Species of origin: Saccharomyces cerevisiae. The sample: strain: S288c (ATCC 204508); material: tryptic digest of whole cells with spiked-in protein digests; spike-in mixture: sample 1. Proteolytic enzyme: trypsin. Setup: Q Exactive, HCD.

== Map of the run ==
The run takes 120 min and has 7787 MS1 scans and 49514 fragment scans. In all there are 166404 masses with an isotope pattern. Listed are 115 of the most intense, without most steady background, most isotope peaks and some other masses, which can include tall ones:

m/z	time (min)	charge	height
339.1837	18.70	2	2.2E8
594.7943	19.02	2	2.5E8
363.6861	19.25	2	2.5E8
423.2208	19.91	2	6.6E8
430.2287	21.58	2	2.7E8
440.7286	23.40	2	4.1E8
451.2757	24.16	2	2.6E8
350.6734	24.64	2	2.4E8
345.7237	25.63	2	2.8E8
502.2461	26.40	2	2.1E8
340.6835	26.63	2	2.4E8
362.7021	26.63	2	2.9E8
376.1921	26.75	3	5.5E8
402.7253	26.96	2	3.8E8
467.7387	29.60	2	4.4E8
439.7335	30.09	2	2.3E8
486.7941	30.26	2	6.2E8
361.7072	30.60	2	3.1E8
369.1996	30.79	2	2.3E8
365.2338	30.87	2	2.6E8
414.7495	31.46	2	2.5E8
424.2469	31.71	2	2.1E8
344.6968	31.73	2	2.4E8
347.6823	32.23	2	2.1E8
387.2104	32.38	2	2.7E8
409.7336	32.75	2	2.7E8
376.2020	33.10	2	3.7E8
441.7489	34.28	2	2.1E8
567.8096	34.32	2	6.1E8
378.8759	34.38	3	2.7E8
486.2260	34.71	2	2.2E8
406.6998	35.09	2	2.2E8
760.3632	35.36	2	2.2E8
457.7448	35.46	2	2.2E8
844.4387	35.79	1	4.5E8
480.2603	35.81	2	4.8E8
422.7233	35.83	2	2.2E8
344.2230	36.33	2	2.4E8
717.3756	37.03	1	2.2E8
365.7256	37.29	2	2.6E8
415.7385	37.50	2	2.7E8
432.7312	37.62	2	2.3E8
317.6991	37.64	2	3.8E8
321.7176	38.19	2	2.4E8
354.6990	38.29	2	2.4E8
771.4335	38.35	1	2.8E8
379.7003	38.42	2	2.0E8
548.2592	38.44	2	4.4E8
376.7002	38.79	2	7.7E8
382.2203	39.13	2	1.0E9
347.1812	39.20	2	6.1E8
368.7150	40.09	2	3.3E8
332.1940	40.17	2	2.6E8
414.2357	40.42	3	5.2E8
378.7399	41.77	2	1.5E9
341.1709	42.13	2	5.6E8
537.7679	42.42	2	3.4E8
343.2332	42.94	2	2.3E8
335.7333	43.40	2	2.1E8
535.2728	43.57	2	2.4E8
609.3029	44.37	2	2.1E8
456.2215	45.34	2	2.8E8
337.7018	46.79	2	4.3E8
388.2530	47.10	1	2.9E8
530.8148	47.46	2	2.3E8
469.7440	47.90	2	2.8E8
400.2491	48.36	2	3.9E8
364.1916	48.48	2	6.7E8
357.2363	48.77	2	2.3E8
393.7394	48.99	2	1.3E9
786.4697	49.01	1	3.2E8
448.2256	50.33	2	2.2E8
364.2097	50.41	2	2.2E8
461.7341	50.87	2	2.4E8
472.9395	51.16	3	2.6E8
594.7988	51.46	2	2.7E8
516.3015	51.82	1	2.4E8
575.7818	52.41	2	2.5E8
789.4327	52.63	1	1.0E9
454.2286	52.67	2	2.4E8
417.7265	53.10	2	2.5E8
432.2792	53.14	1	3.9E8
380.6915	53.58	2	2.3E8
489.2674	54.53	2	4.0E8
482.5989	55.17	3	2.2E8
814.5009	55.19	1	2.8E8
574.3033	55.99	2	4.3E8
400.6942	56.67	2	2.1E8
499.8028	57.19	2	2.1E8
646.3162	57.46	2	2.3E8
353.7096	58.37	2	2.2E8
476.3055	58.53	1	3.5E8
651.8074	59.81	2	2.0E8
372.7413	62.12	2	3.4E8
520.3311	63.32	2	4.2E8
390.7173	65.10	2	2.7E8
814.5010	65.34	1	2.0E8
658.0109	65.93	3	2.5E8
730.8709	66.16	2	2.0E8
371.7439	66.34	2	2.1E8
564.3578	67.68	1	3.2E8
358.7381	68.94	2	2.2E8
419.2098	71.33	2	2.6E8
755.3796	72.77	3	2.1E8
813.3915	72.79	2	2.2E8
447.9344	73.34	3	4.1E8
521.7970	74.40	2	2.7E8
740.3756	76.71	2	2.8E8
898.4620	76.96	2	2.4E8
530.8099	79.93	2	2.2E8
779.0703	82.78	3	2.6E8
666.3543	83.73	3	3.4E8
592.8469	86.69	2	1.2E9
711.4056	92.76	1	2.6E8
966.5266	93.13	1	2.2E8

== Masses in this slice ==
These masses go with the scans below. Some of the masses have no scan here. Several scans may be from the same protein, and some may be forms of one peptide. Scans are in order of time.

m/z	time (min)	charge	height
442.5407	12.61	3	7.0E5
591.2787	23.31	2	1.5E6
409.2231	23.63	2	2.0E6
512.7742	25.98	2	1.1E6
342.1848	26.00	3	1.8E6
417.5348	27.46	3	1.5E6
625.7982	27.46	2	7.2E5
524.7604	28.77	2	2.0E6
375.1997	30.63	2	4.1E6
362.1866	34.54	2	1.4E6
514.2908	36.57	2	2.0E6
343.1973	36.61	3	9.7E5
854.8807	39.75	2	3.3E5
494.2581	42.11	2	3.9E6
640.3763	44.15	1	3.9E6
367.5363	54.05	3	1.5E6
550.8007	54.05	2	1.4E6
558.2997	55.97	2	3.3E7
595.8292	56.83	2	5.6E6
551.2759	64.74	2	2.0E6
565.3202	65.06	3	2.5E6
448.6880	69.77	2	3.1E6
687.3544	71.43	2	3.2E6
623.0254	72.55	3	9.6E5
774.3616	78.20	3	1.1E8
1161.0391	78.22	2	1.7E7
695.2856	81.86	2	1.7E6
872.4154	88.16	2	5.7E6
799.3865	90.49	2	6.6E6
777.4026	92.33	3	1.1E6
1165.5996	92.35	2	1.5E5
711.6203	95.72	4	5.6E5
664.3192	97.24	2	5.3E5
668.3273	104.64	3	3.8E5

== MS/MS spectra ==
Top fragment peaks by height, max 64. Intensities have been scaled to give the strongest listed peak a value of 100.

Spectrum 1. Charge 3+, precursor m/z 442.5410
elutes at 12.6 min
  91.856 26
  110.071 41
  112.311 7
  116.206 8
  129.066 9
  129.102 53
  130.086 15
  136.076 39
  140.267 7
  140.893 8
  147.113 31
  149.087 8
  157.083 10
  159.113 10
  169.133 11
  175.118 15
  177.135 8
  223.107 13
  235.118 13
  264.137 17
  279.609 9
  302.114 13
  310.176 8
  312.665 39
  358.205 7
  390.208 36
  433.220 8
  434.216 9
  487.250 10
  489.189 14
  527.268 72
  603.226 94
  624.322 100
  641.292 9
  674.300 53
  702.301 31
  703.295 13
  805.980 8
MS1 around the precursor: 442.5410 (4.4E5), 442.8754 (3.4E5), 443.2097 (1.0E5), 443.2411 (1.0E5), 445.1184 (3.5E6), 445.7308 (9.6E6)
Ion assignments: imm. H at 110.071; y1+ at 175.118; internal PH at 235.118; y4++ at 264.137; b5++ at 302.114; y5++ at 312.665; y3+ at 390.208; b4+ at 489.189; y4+ at 527.268; b5+ at 603.226; y5+ at 624.322; a6+ at 674.300; b6+ at 702.301
Proposed peptide: DRC[Carbamidomethyl]GNVPHQSR (0.99)

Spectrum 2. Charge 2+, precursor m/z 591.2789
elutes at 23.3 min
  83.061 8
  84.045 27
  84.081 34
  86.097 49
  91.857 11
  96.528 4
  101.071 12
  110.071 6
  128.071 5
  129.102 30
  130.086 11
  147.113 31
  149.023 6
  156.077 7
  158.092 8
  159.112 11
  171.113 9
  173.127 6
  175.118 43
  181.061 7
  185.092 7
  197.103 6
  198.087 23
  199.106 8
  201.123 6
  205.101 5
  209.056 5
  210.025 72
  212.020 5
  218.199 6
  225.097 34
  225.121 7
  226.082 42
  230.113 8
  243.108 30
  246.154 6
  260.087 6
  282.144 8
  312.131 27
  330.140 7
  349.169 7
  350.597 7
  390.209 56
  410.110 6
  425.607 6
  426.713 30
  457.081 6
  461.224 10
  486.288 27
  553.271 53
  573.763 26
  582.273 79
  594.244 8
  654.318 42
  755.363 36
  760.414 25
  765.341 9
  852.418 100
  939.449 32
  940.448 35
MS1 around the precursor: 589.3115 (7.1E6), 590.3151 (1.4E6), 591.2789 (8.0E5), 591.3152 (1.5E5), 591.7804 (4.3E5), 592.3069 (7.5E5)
Ion assignments: imm. Q-NH3 at 84.045; a1+ at 101.071; y1-NH3+ at 158.092; internal PT-CO at 171.113; y1+ at 175.118; internal SP at 185.092; internal PT at 199.106; b2-H2O+ at 225.097; b2-NH3+ at 226.082; b2+ at 243.108; b3-H2O+ at 312.131; b3+ at 330.140; y4+ at 390.209; y8++ at 426.713; y9-H2O++ at 461.224; y5+ at 553.271; p-H2O++ at 582.273; y6+ at 654.318; y7+ at 755.363; y8+ at 852.418; y9+ at 939.449; y9+ iso1 at 940.448
Proposed peptide: QNSPTTYGASR (0.99)

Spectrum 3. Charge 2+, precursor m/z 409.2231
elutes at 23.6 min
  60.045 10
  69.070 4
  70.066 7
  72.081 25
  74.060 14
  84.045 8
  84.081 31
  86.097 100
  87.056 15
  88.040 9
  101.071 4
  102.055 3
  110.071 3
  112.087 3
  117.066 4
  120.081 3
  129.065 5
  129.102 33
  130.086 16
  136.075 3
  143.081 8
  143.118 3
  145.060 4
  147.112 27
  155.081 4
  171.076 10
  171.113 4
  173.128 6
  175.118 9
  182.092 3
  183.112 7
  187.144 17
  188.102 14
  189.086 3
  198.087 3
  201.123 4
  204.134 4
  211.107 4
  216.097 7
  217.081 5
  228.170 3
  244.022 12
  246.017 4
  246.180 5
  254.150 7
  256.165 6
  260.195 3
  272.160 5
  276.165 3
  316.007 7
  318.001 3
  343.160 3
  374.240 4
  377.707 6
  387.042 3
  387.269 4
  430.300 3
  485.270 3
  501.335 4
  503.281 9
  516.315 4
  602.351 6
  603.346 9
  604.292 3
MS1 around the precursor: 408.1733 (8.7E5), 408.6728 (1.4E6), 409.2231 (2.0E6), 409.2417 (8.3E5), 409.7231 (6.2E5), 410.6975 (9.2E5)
Ion assignments: imm. V at 72.081; imm. T at 74.060; imm. E-H2O at 84.045; imm. K-NH3 at 84.081; imm. L/I at 86.097; a1+ at 87.056; imm. E at 102.055; y1-H2O+ at 129.102; y1-NH3+ at 130.086; y1+ at 147.112; internal TV-CO at 173.128; internal TV-H2O at 183.112; a2+ at 188.102; b2-H2O+ at 198.087; internal TV at 201.123; b2+ at 216.097; y2+ at 260.195; internal VEN at 343.160; y3+ at 374.240; y4-H2O+ at 485.270; y4+ at 503.281; y5+ at 602.351
Proposed peptide: NTVENLK (0.99)

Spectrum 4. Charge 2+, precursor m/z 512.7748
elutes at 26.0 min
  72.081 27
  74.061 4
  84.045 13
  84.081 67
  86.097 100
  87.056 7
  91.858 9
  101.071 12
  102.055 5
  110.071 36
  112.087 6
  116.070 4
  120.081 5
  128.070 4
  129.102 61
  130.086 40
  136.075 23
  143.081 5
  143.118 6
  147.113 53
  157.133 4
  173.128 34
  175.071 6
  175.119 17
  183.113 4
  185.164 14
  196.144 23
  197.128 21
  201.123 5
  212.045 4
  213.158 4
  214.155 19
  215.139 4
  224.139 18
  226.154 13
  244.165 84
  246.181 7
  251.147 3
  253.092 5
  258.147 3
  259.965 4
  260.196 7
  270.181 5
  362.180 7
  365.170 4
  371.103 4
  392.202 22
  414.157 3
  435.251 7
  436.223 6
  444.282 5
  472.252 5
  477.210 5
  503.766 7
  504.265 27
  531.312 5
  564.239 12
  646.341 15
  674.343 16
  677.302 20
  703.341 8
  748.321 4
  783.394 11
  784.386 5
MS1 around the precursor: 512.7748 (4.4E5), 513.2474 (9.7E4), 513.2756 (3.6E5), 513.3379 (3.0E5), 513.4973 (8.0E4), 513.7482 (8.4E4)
Ion assignments: imm. Q-NH3 at 84.045; imm. K-NH3 at 84.081; imm. L/I at 86.097; a1+ at 101.071; imm. H at 110.071; y1-H2O+ at 129.102; y1-NH3+ at 130.086; y1+ at 147.113; internal SL-CO at 173.128; internal SL-H2O at 183.113; internal SL at 201.123; a2+ at 214.155; b2-H2O+ at 224.139; internal HD at 253.092; y2+ at 260.196; b3-NH3+ at 362.180; y7++ at 392.202; y4+ at 444.282; b4-NH3+ at 477.210; p-H2O++ at 503.766; p-NH3++ at 504.265; y5+ at 531.312; b5-NH3+ at 564.239; y6+ at 646.341; b7-NH3+ at 748.321; y7+ at 783.394
Proposed peptide: QLHDSPSLK (0.95)

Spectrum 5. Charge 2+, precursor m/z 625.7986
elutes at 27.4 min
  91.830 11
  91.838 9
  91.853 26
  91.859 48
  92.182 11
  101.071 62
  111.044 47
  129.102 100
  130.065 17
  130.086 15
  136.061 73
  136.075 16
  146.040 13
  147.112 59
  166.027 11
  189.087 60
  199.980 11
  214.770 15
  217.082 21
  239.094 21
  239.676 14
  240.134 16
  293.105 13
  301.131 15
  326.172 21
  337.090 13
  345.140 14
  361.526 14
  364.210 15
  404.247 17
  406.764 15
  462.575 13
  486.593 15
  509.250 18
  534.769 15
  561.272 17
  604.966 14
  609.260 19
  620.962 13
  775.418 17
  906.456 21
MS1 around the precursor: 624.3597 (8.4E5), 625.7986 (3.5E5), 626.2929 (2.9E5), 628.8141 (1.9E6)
Ion assignments: imm. Q at 101.071; y1-H2O+ at 129.102; y1-NH3+ at 130.086; y1+ at 147.112; a2+ at 189.087; b2+ at 217.082; b3+ at 345.140; y3+ at 404.247; y8-NH3++ at 509.250; y6+ at 775.418; y7+ at 906.456
Proposed peptide: SEQMELEKEK (0.99)

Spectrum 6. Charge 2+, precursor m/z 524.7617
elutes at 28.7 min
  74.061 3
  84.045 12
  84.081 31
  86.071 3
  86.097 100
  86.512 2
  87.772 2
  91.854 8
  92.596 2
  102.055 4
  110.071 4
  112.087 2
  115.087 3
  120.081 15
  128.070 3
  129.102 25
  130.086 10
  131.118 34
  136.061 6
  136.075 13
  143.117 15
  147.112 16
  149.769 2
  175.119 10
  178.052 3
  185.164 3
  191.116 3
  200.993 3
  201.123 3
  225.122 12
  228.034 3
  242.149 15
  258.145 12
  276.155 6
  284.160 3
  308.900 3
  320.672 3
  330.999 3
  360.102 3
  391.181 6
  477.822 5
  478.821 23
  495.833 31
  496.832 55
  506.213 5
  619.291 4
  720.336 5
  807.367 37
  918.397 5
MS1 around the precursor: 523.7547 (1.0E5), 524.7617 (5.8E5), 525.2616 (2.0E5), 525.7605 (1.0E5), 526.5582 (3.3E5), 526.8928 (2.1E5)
Ion assignments: imm. T at 74.061; imm. E-H2O at 84.045; imm. K-NH3 at 84.081; imm. L/I at 86.097; imm. E at 102.055; y1-H2O+ at 129.102; y1-NH3+ at 130.086; y1+ at 147.112; b2-NH3+ at 225.122; b2+ at 242.149; y2-H2O+ at 258.145; y2+ at 276.155; internal DDE at 360.102; y3+ at 391.181; y4+ at 506.213; y5+ at 619.291; y6+ at 720.336; y7+ at 807.367; y8-NH3+ at 918.397
Proposed peptide: LQSTLDDEK (0.99)

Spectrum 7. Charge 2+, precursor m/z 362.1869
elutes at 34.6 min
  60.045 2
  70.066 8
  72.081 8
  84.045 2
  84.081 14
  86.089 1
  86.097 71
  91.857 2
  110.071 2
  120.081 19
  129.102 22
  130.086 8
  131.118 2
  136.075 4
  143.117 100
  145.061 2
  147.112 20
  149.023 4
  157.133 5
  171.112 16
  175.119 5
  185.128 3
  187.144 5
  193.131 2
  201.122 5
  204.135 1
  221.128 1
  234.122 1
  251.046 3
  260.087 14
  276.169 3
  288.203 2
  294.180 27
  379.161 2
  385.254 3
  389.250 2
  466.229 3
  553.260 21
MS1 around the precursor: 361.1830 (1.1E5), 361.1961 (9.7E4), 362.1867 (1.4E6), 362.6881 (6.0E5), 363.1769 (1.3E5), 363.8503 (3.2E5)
Ion assignments: imm. S at 60.045; imm. K-NH3 at 84.081; imm. L/I at 86.097; imm. F at 120.081; y1-H2O+ at 129.102; y1-NH3+ at 130.086; a2+ at 143.117; internal SG at 145.061; y1+ at 147.112; b2+ at 171.112; internal LS at 201.122; internal SGD at 260.087; y2-H2O+ at 276.169; y2+ at 294.180; y4+ at 466.229; y5+ at 553.260
Proposed peptide: GLSGDFK (0.98)

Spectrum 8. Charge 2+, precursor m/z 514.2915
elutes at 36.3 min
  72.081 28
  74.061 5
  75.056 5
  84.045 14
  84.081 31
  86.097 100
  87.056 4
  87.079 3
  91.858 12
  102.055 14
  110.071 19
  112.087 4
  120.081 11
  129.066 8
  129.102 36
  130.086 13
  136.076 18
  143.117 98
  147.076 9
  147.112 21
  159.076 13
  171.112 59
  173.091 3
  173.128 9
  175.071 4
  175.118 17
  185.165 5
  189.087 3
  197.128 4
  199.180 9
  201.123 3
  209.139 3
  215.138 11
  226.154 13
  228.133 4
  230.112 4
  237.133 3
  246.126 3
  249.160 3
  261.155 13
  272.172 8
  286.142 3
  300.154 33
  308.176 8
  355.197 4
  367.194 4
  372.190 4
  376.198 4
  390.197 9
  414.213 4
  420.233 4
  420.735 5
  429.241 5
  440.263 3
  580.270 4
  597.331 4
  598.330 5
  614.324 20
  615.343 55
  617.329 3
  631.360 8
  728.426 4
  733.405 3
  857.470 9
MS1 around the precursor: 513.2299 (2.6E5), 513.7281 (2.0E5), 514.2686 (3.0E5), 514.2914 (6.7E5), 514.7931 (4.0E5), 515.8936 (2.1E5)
Ion assignments: imm. E-H2O at 84.045; imm. K-NH3 at 84.081; imm. L/I at 86.097; imm. N at 87.056; imm. E at 102.055; y1-H2O+ at 129.102; y1-NH3+ at 130.086; a2+ at 143.117; y1+ at 147.112; b2+ at 171.112; internal PK at 226.154; y2+ at 261.155; b3+ at 300.154; y5++ at 308.176; internal PKE at 355.197; y3-H2O+ at 372.190; y3+ at 390.197; y7-H2O++ at 420.233; y7++ at 429.241; y5-H2O+ at 597.331; y5+ at 615.343; y6+ at 728.426; y7+ at 857.470
Proposed peptide: GIEIPKENK (0.99)

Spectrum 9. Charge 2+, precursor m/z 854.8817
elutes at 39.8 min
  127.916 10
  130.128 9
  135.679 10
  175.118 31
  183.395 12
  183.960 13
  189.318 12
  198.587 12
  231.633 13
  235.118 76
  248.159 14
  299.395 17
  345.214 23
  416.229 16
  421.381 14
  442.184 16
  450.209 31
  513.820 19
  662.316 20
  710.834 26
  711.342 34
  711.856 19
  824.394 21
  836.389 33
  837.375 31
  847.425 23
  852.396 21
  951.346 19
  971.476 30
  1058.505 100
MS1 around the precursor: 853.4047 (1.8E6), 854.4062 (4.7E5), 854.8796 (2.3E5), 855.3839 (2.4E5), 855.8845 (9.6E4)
Ion assignments: y2+ at 248.159; y3+ at 345.214; internal PHQS at 450.209; y13++ at 662.316; y14++ at 710.834; y14++ iso1 at 711.342; y10+ at 971.476; y11+ at 1058.505
Proposed peptide: [Acetyl]-MDPHQSPADNAASPTK (0.85); or something else (0.15)

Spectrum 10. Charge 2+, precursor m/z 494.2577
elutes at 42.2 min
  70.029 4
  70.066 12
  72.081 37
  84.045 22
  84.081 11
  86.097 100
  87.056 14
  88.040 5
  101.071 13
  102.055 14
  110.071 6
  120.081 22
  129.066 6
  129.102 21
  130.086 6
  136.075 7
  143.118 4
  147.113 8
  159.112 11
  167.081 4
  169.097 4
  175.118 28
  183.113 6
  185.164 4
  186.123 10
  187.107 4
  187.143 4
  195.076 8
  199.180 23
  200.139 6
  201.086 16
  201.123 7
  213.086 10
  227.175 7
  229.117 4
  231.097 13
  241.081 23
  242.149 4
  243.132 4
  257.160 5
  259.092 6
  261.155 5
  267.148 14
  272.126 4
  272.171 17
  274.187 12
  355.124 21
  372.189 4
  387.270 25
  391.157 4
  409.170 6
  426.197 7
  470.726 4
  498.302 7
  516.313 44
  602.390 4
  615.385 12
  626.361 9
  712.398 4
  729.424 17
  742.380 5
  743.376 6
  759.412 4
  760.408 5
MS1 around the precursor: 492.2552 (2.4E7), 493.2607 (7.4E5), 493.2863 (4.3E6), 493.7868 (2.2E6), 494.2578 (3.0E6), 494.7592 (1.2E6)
Ion assignments: imm. V at 72.081; imm. E-H2O at 84.045; imm. L/I at 86.097; imm. N at 87.056; a1+ at 102.055; y1+ at 175.118; internal VE-CO at 201.123; internal VE at 229.117; a2+ at 231.097; b2-H2O+ at 241.081; internal EL at 243.132; y2-NH3+ at 257.160; b2+ at 259.092; y2+ at 274.187; b3-H2O+ at 355.124; y3+ at 387.270; y4-H2O+ at 498.302; y4+ at 516.313; y5+ at 615.385; y6-NH3+ at 712.398; y6+ at 729.424
Proposed peptide: EENVELVR (0.99)

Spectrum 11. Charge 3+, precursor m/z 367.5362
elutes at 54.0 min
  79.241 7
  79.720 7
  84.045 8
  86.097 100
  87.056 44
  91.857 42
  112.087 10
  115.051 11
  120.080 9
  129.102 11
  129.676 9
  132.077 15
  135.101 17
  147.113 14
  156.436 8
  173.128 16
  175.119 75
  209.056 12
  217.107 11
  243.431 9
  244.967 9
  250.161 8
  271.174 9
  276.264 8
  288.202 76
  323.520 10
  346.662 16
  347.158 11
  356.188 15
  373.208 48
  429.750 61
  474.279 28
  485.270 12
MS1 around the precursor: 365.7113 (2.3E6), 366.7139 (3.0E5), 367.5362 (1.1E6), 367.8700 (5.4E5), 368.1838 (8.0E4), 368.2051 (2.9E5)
Ion assignments: imm. Q-NH3 at 84.045; imm. L/I at 86.097; a1+ at 87.056; imm. R-NH3 at 112.087; y1+ at 175.119; y2-NH3+ at 271.174; y2+ at 288.202; b3+ at 356.188; y5++ at 373.208; y6++ at 429.750; y3+ at 474.279; y7-NH3++ at 485.270
Proposed peptide: NQLRDWIR (0.99)

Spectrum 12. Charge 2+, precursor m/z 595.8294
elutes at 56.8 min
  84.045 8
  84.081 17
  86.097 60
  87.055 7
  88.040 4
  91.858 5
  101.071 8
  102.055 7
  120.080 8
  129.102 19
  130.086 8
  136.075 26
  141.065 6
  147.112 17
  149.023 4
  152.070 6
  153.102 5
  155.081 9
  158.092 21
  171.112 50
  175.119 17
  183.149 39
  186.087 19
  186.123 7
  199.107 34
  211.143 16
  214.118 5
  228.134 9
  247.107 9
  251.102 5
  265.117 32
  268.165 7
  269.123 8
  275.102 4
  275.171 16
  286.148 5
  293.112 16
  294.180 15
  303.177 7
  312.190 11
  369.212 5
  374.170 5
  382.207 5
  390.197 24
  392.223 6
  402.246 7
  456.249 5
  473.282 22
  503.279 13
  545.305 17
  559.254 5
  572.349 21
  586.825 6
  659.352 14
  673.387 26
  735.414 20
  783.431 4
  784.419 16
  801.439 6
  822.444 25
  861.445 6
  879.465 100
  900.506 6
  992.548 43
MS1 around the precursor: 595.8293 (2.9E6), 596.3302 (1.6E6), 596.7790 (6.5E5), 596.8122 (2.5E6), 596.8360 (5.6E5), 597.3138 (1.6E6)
Ion assignments: imm. Q-NH3 at 84.045; imm. L/I at 86.097; imm. Q at 101.071; imm. Y at 136.075; y1-NH3+ at 158.092; a2+ at 171.112; y1+ at 175.119; internal PL-CO at 183.149; b2+ at 199.107; internal PL at 211.143; internal VQ at 228.134; internal SY at 251.102; internal PLG at 268.165; y2-NH3+ at 286.148; b3-H2O+ at 294.180; y2+ at 303.177; b3+ at 312.190; b4+ at 369.212; y3+ at 402.246; b5+ at 456.249; y4+ at 473.282; y10++ at 545.305; y5+ at 572.349; p-H2O++ at 586.825; y6+ at 735.414; y7+ at 822.444; y8+ at 879.465; y9+ at 992.548
Proposed peptide: TPLGSYVAVQR (0.99)

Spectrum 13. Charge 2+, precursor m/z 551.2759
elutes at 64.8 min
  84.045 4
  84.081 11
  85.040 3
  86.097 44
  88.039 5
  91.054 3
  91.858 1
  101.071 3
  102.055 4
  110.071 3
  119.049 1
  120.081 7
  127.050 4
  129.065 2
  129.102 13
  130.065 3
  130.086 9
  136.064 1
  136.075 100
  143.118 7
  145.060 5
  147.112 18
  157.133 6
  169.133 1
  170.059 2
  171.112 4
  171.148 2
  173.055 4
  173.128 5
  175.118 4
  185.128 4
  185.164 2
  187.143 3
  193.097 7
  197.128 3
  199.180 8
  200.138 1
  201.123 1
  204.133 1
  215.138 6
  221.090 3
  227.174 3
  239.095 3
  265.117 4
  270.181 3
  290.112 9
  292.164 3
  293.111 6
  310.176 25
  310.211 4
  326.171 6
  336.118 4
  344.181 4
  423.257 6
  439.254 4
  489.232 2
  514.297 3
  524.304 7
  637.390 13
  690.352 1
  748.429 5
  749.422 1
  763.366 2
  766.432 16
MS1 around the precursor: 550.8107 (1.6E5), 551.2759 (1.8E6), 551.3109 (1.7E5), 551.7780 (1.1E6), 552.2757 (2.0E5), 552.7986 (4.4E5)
Ion assignments: imm. E-H2O at 84.045; imm. K-NH3 at 84.081; imm. L/I at 86.097; a1+ at 88.039; imm. E at 102.055; y1-H2O+ at 129.102; y1-NH3+ at 130.086; imm. Y at 136.075; a2+ at 145.060; y1+ at 147.112; b2+ at 173.055; internal LT-CO at 187.143; internal GY-CO at 193.097; internal LT-H2O at 197.128; internal LT at 215.138; internal GY at 221.090; internal YE-CO at 265.117; y2-H2O+ at 292.164; internal YE at 293.111; y2+ at 310.176; internal ELT-H2O at 326.171; b3+ at 336.118; internal ELT at 344.181; y3+ at 423.257; y4+ at 524.304; y5+ at 637.390; y6-H2O+ at 748.429; y6+ at 766.432
Proposed peptide: DGYELTIYK (0.99)

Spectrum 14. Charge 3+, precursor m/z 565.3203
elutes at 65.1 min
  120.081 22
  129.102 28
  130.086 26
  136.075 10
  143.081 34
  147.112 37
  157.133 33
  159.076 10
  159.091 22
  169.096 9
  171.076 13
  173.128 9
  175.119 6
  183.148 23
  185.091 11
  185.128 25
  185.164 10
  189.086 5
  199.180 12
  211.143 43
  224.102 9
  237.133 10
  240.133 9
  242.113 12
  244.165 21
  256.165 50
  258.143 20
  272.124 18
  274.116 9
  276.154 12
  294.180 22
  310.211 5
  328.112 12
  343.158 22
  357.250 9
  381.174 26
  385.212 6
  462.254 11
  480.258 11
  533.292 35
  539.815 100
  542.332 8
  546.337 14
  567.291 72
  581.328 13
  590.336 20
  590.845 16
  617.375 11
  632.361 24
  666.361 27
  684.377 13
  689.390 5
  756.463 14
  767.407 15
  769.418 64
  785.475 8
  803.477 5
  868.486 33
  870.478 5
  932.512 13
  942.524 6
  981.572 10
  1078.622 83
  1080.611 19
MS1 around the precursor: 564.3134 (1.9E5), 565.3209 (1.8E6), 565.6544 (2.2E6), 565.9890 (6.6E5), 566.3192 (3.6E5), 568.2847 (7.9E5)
Ion assignments: y1-H2O+ at 129.102; y1-NH3+ at 130.086; b2+ at 143.081; y1+ at 147.112; internal AL-CO at 157.133; internal AS at 159.076; internal ST-H2O at 171.076; internal PL-CO at 183.148; internal AL at 185.128; internal ST at 189.086; internal PL at 211.143; internal VH at 237.133; b3+ at 256.165; y2-H2O+ at 258.143; y2+ at 276.154; internal PLV at 310.211; y7++ at 385.212; y4+ at 462.254; y5+ at 533.292; y10++ at 539.815; internal PLVHV at 546.337; b12++ at 581.328; y11++ at 590.336; internal PLVHVA at 617.375; y6+ at 632.361; y13++ at 684.377; y7+ at 769.418; y8+ at 868.486; y9+ at 981.572; y10+ at 1078.622
Proposed peptide: AALASTTPLVHVASVEK (0.99)

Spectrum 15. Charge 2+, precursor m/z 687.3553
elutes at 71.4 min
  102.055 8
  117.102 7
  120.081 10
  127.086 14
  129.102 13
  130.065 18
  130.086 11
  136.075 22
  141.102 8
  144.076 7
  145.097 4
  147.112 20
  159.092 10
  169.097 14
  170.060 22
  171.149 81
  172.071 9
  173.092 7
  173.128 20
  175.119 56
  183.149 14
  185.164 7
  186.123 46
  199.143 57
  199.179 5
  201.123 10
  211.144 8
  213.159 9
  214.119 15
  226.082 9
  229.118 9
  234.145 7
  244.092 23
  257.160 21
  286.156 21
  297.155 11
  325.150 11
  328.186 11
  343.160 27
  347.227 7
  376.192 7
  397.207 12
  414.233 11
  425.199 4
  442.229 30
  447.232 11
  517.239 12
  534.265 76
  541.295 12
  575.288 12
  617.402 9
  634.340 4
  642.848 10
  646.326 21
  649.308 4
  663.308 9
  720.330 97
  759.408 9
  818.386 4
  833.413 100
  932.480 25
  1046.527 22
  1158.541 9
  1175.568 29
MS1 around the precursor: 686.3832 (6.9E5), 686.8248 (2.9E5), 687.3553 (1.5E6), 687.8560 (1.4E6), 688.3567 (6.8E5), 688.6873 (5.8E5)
Ion assignments: imm. E at 102.055; imm. F at 120.081; a2+ at 171.149; y1+ at 175.119; internal VL-CO at 185.164; internal NV-CO at 186.123; b2+ at 199.143; internal VE-CO at 201.123; internal VL at 213.159; internal NV at 214.119; internal EN-H2O at 226.082; internal VE at 229.118; internal EN at 244.092; internal VEN-H2O at 325.150; b3+ at 328.186; internal VEN at 343.160; internal LGEP at 397.207; a4+ at 414.233; b4-NH3+ at 425.199; b4+ at 442.229; y4-NH3+ at 517.239; y4+ at 534.265; b5+ at 541.295; y5+ at 663.308; y6+ at 720.330; y7+ at 833.413; y8+ at 932.480; y9+ at 1046.527; y10-NH3+ at 1158.541; y10+ at 1175.568
Proposed peptide: VVENVLGEPFDR (0.99)

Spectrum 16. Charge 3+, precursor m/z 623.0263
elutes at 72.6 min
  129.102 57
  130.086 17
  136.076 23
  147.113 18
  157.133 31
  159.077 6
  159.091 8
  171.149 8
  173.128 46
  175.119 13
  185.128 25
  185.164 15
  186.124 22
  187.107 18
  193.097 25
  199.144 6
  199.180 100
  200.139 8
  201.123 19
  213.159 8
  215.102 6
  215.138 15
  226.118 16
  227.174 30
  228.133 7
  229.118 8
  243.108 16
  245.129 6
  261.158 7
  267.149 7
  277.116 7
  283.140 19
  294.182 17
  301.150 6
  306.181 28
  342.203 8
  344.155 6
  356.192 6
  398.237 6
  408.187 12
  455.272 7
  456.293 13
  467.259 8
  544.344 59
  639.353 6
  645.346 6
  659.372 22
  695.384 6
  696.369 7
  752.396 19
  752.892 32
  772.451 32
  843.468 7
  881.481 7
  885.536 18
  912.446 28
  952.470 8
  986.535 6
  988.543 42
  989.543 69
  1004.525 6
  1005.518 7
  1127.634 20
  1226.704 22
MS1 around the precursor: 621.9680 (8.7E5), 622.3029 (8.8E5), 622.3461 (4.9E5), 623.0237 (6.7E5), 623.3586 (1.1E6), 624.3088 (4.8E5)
Ion assignments: none
Proposed peptide: not identified

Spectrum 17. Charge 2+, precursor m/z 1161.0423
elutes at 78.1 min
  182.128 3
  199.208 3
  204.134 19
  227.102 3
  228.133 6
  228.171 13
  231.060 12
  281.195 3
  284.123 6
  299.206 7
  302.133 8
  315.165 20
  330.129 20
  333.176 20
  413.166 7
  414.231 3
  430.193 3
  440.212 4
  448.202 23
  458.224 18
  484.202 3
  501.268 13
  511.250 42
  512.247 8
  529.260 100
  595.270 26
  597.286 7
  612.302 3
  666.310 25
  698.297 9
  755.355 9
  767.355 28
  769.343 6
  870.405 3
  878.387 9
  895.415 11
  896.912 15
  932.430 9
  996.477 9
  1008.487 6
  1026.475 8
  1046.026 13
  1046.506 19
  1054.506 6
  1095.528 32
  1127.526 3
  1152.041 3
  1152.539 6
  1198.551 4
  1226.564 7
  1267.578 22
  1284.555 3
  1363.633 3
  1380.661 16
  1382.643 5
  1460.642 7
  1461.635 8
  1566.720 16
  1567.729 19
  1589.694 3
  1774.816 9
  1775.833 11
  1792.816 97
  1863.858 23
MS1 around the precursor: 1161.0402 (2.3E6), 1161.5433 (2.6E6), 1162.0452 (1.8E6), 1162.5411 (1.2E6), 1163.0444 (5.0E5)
Ion assignments: y2+ at 204.134; internal PE at 227.102; internal VK at 228.171; b2+ at 231.060; internal PEG at 284.123; internal VKA at 299.206; a3+ at 302.133; y3-H2O+ at 315.165; b3+ at 330.129; y3+ at 333.176; internal PEGE at 413.166; internal DVKA at 414.231; y4-H2O+ at 430.193; b4-H2O+ at 440.212; y4+ at 448.202; b4+ at 458.224; a5+ at 501.268; b5-H2O+ at 511.250; b5+ at 529.260; y5+ at 595.270; y6+ at 666.310; b7+ at 755.355; y7+ at 767.355; y8-NH3+ at 878.387; y8+ at 895.415; y17++ at 896.912; y18++ at 932.430; y19++ at 996.477; y9+ at 1008.487; b10+ at 1054.506; y10+ at 1095.528; p-H2O++ at 1152.041; p-H2O++ iso1 at 1152.539; y12+ at 1267.578; y13-NH3+ at 1363.633; y13+ at 1380.661; y15+ at 1566.720; y15+ iso1 at 1567.729; y17-H2O+ at 1774.816; y17-H2O+ iso1 at 1775.833; y17+ at 1792.816; y18+ at 1863.858
Proposed peptide: DDVKAPEGELGDSLQTAFDEGK (0.99)

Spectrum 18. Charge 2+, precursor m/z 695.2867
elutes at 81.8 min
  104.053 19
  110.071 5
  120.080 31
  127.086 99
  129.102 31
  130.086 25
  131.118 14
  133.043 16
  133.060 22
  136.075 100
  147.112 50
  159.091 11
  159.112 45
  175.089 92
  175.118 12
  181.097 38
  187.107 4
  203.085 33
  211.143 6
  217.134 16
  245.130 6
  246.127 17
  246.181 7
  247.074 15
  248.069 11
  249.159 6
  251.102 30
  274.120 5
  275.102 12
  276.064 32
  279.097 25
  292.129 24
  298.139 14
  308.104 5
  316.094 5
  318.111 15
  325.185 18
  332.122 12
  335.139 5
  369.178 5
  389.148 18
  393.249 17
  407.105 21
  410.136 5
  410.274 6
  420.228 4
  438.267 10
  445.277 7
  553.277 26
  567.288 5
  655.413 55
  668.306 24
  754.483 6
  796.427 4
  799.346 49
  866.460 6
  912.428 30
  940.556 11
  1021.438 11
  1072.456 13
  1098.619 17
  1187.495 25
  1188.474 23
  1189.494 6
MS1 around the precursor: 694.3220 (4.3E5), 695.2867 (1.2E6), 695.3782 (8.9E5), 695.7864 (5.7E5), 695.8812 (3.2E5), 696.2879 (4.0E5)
Ion assignments: imm. M at 104.053; imm. F at 120.080; y1-H2O+ at 129.102; y1-NH3+ at 130.086; imm. C(cam) at 133.043; y1+ at 147.112; a2+ at 175.089; b2+ at 203.085; y2+ at 246.181; b3+ at 318.111; internal DC[Carbamidomethyl]L at 389.148; y3+ at 393.249; internal MDC[Carbamidomethyl] at 407.105; y4+ at 553.277; y5+ at 668.306; y6+ at 799.346; y7+ at 912.428; y8+ at 1072.456; y9+ at 1187.495
Proposed peptide: AMDC[Carbamidomethyl]LMDC[Carbamidomethyl]FVK (0.99)

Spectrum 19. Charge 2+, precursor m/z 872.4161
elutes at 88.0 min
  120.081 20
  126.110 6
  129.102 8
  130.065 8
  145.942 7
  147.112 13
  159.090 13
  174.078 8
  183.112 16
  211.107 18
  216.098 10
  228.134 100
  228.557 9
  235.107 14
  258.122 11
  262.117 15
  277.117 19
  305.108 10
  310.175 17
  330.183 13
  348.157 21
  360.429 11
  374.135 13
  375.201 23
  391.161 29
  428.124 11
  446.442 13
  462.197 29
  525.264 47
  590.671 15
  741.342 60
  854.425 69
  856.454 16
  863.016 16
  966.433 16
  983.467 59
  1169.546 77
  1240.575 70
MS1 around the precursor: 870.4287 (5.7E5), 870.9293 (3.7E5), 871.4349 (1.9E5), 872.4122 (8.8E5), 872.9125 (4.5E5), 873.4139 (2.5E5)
Ion assignments: imm. F at 120.081; y1-H2O+ at 129.102; y1+ at 147.112; imm. W at 159.090; b2-NH3+ at 211.107; internal NT at 216.098; b2+ at 228.134; internal AW at 258.122; internal NF at 262.117; internal FE at 277.117; y2+ at 310.175; internal FEA at 348.157; b3+ at 375.201; internal NFE at 391.161; internal NFEA at 462.197; y4+ at 525.264; y6+ at 741.342; y7+ at 854.425; y8-NH3+ at 966.433; y8+ at 983.467; y9+ at 1169.546; y10+ at 1240.575
Proposed peptide: INFEAWELTDNTYK (0.99)

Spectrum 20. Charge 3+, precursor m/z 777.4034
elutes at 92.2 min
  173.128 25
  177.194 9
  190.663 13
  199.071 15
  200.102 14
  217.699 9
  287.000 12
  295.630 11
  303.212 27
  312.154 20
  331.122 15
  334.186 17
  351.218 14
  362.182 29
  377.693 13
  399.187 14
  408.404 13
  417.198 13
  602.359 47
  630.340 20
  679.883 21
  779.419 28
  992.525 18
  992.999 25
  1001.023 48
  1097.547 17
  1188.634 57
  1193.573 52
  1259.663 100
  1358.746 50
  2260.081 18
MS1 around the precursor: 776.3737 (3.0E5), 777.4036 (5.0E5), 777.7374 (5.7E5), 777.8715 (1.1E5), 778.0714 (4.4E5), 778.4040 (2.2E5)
Ion assignments: b2-H2O+ at 199.071; internal AQ at 200.102; y2+ at 303.212; b3-H2O+ at 312.154; internal SDQ at 331.122; y6++ at 351.218; b4-H2O+ at 399.187; b4+ at 417.198; y5+ at 602.359; y12++ at 630.340; y13++ at 679.883; y15++ at 779.419; y19++ at 1001.023; y11+ at 1188.634; y12+ at 1259.663; y13+ at 1358.746
Proposed peptide: [Acetyl]-SSLSDQLAQVASNNATVALDRK (0.90)

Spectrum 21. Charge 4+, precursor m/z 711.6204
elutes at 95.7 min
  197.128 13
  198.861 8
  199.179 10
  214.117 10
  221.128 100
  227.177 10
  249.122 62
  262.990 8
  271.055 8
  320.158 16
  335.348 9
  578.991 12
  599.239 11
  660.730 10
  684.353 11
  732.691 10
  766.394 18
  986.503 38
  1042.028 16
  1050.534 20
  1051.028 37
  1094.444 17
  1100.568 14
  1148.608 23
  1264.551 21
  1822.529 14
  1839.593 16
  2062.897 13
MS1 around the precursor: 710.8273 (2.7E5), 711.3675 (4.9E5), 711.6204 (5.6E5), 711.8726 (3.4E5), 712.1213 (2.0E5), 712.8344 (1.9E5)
Ion assignments: internal PV at 197.128; internal LI-CO at 199.179; a2+ at 221.128; internal LI at 227.177; b2+ at 249.122; b3+ at 320.158; y17-NH3++ at 1042.028; y17++ at 1050.534; y17++ iso1 at 1051.028; y19++ at 1148.608
Proposed peptide: TFALNPVELNDLIEKENELRNQDK selected as M+1 (0.50); or something else (0.50)

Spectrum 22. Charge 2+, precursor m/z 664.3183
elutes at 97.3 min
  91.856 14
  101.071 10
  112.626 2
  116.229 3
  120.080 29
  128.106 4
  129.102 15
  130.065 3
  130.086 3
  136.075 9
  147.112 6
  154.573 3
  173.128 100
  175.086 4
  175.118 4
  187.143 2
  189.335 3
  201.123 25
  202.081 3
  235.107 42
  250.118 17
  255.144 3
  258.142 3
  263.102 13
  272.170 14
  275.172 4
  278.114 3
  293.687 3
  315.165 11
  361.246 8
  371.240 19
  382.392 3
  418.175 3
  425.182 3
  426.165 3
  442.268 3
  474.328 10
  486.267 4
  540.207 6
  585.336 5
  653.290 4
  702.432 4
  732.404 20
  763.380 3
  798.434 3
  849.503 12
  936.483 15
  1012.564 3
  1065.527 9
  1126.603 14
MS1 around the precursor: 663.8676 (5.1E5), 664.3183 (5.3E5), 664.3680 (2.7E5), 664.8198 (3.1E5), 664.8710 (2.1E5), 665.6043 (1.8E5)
Ion assignments: imm. F at 120.080; y1+ at 175.118; a2+ at 235.107; y2-NH3+ at 255.144; b2+ at 263.102; y2+ at 272.170; y3+ at 371.240; y4+ at 486.267; y5+ at 585.336; y6+ at 732.404; y8+ at 936.483; y9+ at 1065.527
Proposed peptide: DFEGFFVDVPR (0.99)

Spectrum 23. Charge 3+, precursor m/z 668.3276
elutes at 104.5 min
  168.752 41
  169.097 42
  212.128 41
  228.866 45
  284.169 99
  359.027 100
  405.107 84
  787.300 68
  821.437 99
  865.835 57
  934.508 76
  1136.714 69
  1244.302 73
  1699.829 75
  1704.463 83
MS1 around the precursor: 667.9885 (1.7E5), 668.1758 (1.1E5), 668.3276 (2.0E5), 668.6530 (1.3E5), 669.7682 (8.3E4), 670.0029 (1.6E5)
Ion assignments: internal PA at 169.097; y2+ at 284.169; b3+ at 405.107; b7+ at 787.300; y6+ at 821.437; y7+ at 934.508
Proposed peptide: C[Carbamidomethyl]EDLPDGPALLYNFIHK selected as M+1 (0.90)

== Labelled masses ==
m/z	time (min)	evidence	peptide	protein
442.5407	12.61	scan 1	DRC[Carbamidomethyl]GNVPHQSR	MRN1
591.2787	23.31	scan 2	QNSPTTYGASR	LEO1
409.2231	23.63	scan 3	NTVENLK	SSE2
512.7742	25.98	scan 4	QLHDSPSLK	NOC2
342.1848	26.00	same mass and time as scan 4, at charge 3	QLHDSPSLK	NOC2
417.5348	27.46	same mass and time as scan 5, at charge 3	SEQMELEKEK	NOC2
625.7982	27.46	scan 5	SEQMELEKEK	NOC2
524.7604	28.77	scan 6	LQSTLDDEK	RTT103
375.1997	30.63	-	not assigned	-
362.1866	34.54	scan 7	GLSGDFK	TY2B-C (or a close relative)
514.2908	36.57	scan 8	GIEIPKENK	NOC2
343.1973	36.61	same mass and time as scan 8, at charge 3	GIEIPKENK	NOC2
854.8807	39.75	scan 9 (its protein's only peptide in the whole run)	[Acetyl]-MDPHQSPADNAASPTK	DAL81 (rests on one peptide)
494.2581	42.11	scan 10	EENVELVR	LEO1
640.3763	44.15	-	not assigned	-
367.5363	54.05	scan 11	NQLRDWIR	RPL22A (or a close relative)
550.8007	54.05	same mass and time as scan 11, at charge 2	NQLRDWIR	RPL22A (or a close relative)
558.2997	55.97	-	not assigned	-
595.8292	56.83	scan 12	TPLGSYVAVQR	NOC2
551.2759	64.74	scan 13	DGYELTIYK	YER134C
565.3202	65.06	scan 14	AALASTTPLVHVASVEK	CCP1
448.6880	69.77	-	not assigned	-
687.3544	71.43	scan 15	VVENVLGEPFDR	UTP10
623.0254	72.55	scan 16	not assigned	-
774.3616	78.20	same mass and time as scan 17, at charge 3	DDVKAPEGELGDSLQTAFDEGK	HYP2
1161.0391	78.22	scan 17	DDVKAPEGELGDSLQTAFDEGK	HYP2
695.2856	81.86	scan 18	AMDC[Carbamidomethyl]LMDC[Carbamidomethyl]FVK	HGH1
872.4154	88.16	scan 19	INFEAWELTDNTYK	SRP40
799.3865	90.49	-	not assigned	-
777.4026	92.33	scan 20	[Acetyl]-SSLSDQLAQVASNNATVALDRK	UTP10
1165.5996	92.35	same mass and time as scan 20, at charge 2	[Acetyl]-SSLSDQLAQVASNNATVALDRK	UTP10
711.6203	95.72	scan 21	TFALNPVELNDLIEKENELRNQDK selected as M+1 (only a guess)	SSE2, if the peptide is right
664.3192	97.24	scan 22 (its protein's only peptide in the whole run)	DFEGFFVDVPR	YSC83 (rests on one peptide)
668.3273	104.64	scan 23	C[Carbamidomethyl]EDLPDGPALLYNFIHK selected as M+1	PAM1

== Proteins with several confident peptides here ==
- Scans 2 and 10: 2 peptides of RNA polymerase-associated protein LEO1 (LEO1, P38439). These scans cover residues 143-150 and 370-380 of its 464 residues.
- Scans 4, 5, 8 and 12: 4 peptides of Nucleolar complex protein 2 (NOC2, P39744). These scans cover residues 78-86, 166-175, 189-197 and 654-664 of its 710 residues.
- Scans 15 and 20: 2 peptides of U3 small nucleolar RNA-associated protein 10 (UTP10, P42945). These scans cover residues 2-23 and 1755-1766 of its 1769 residues.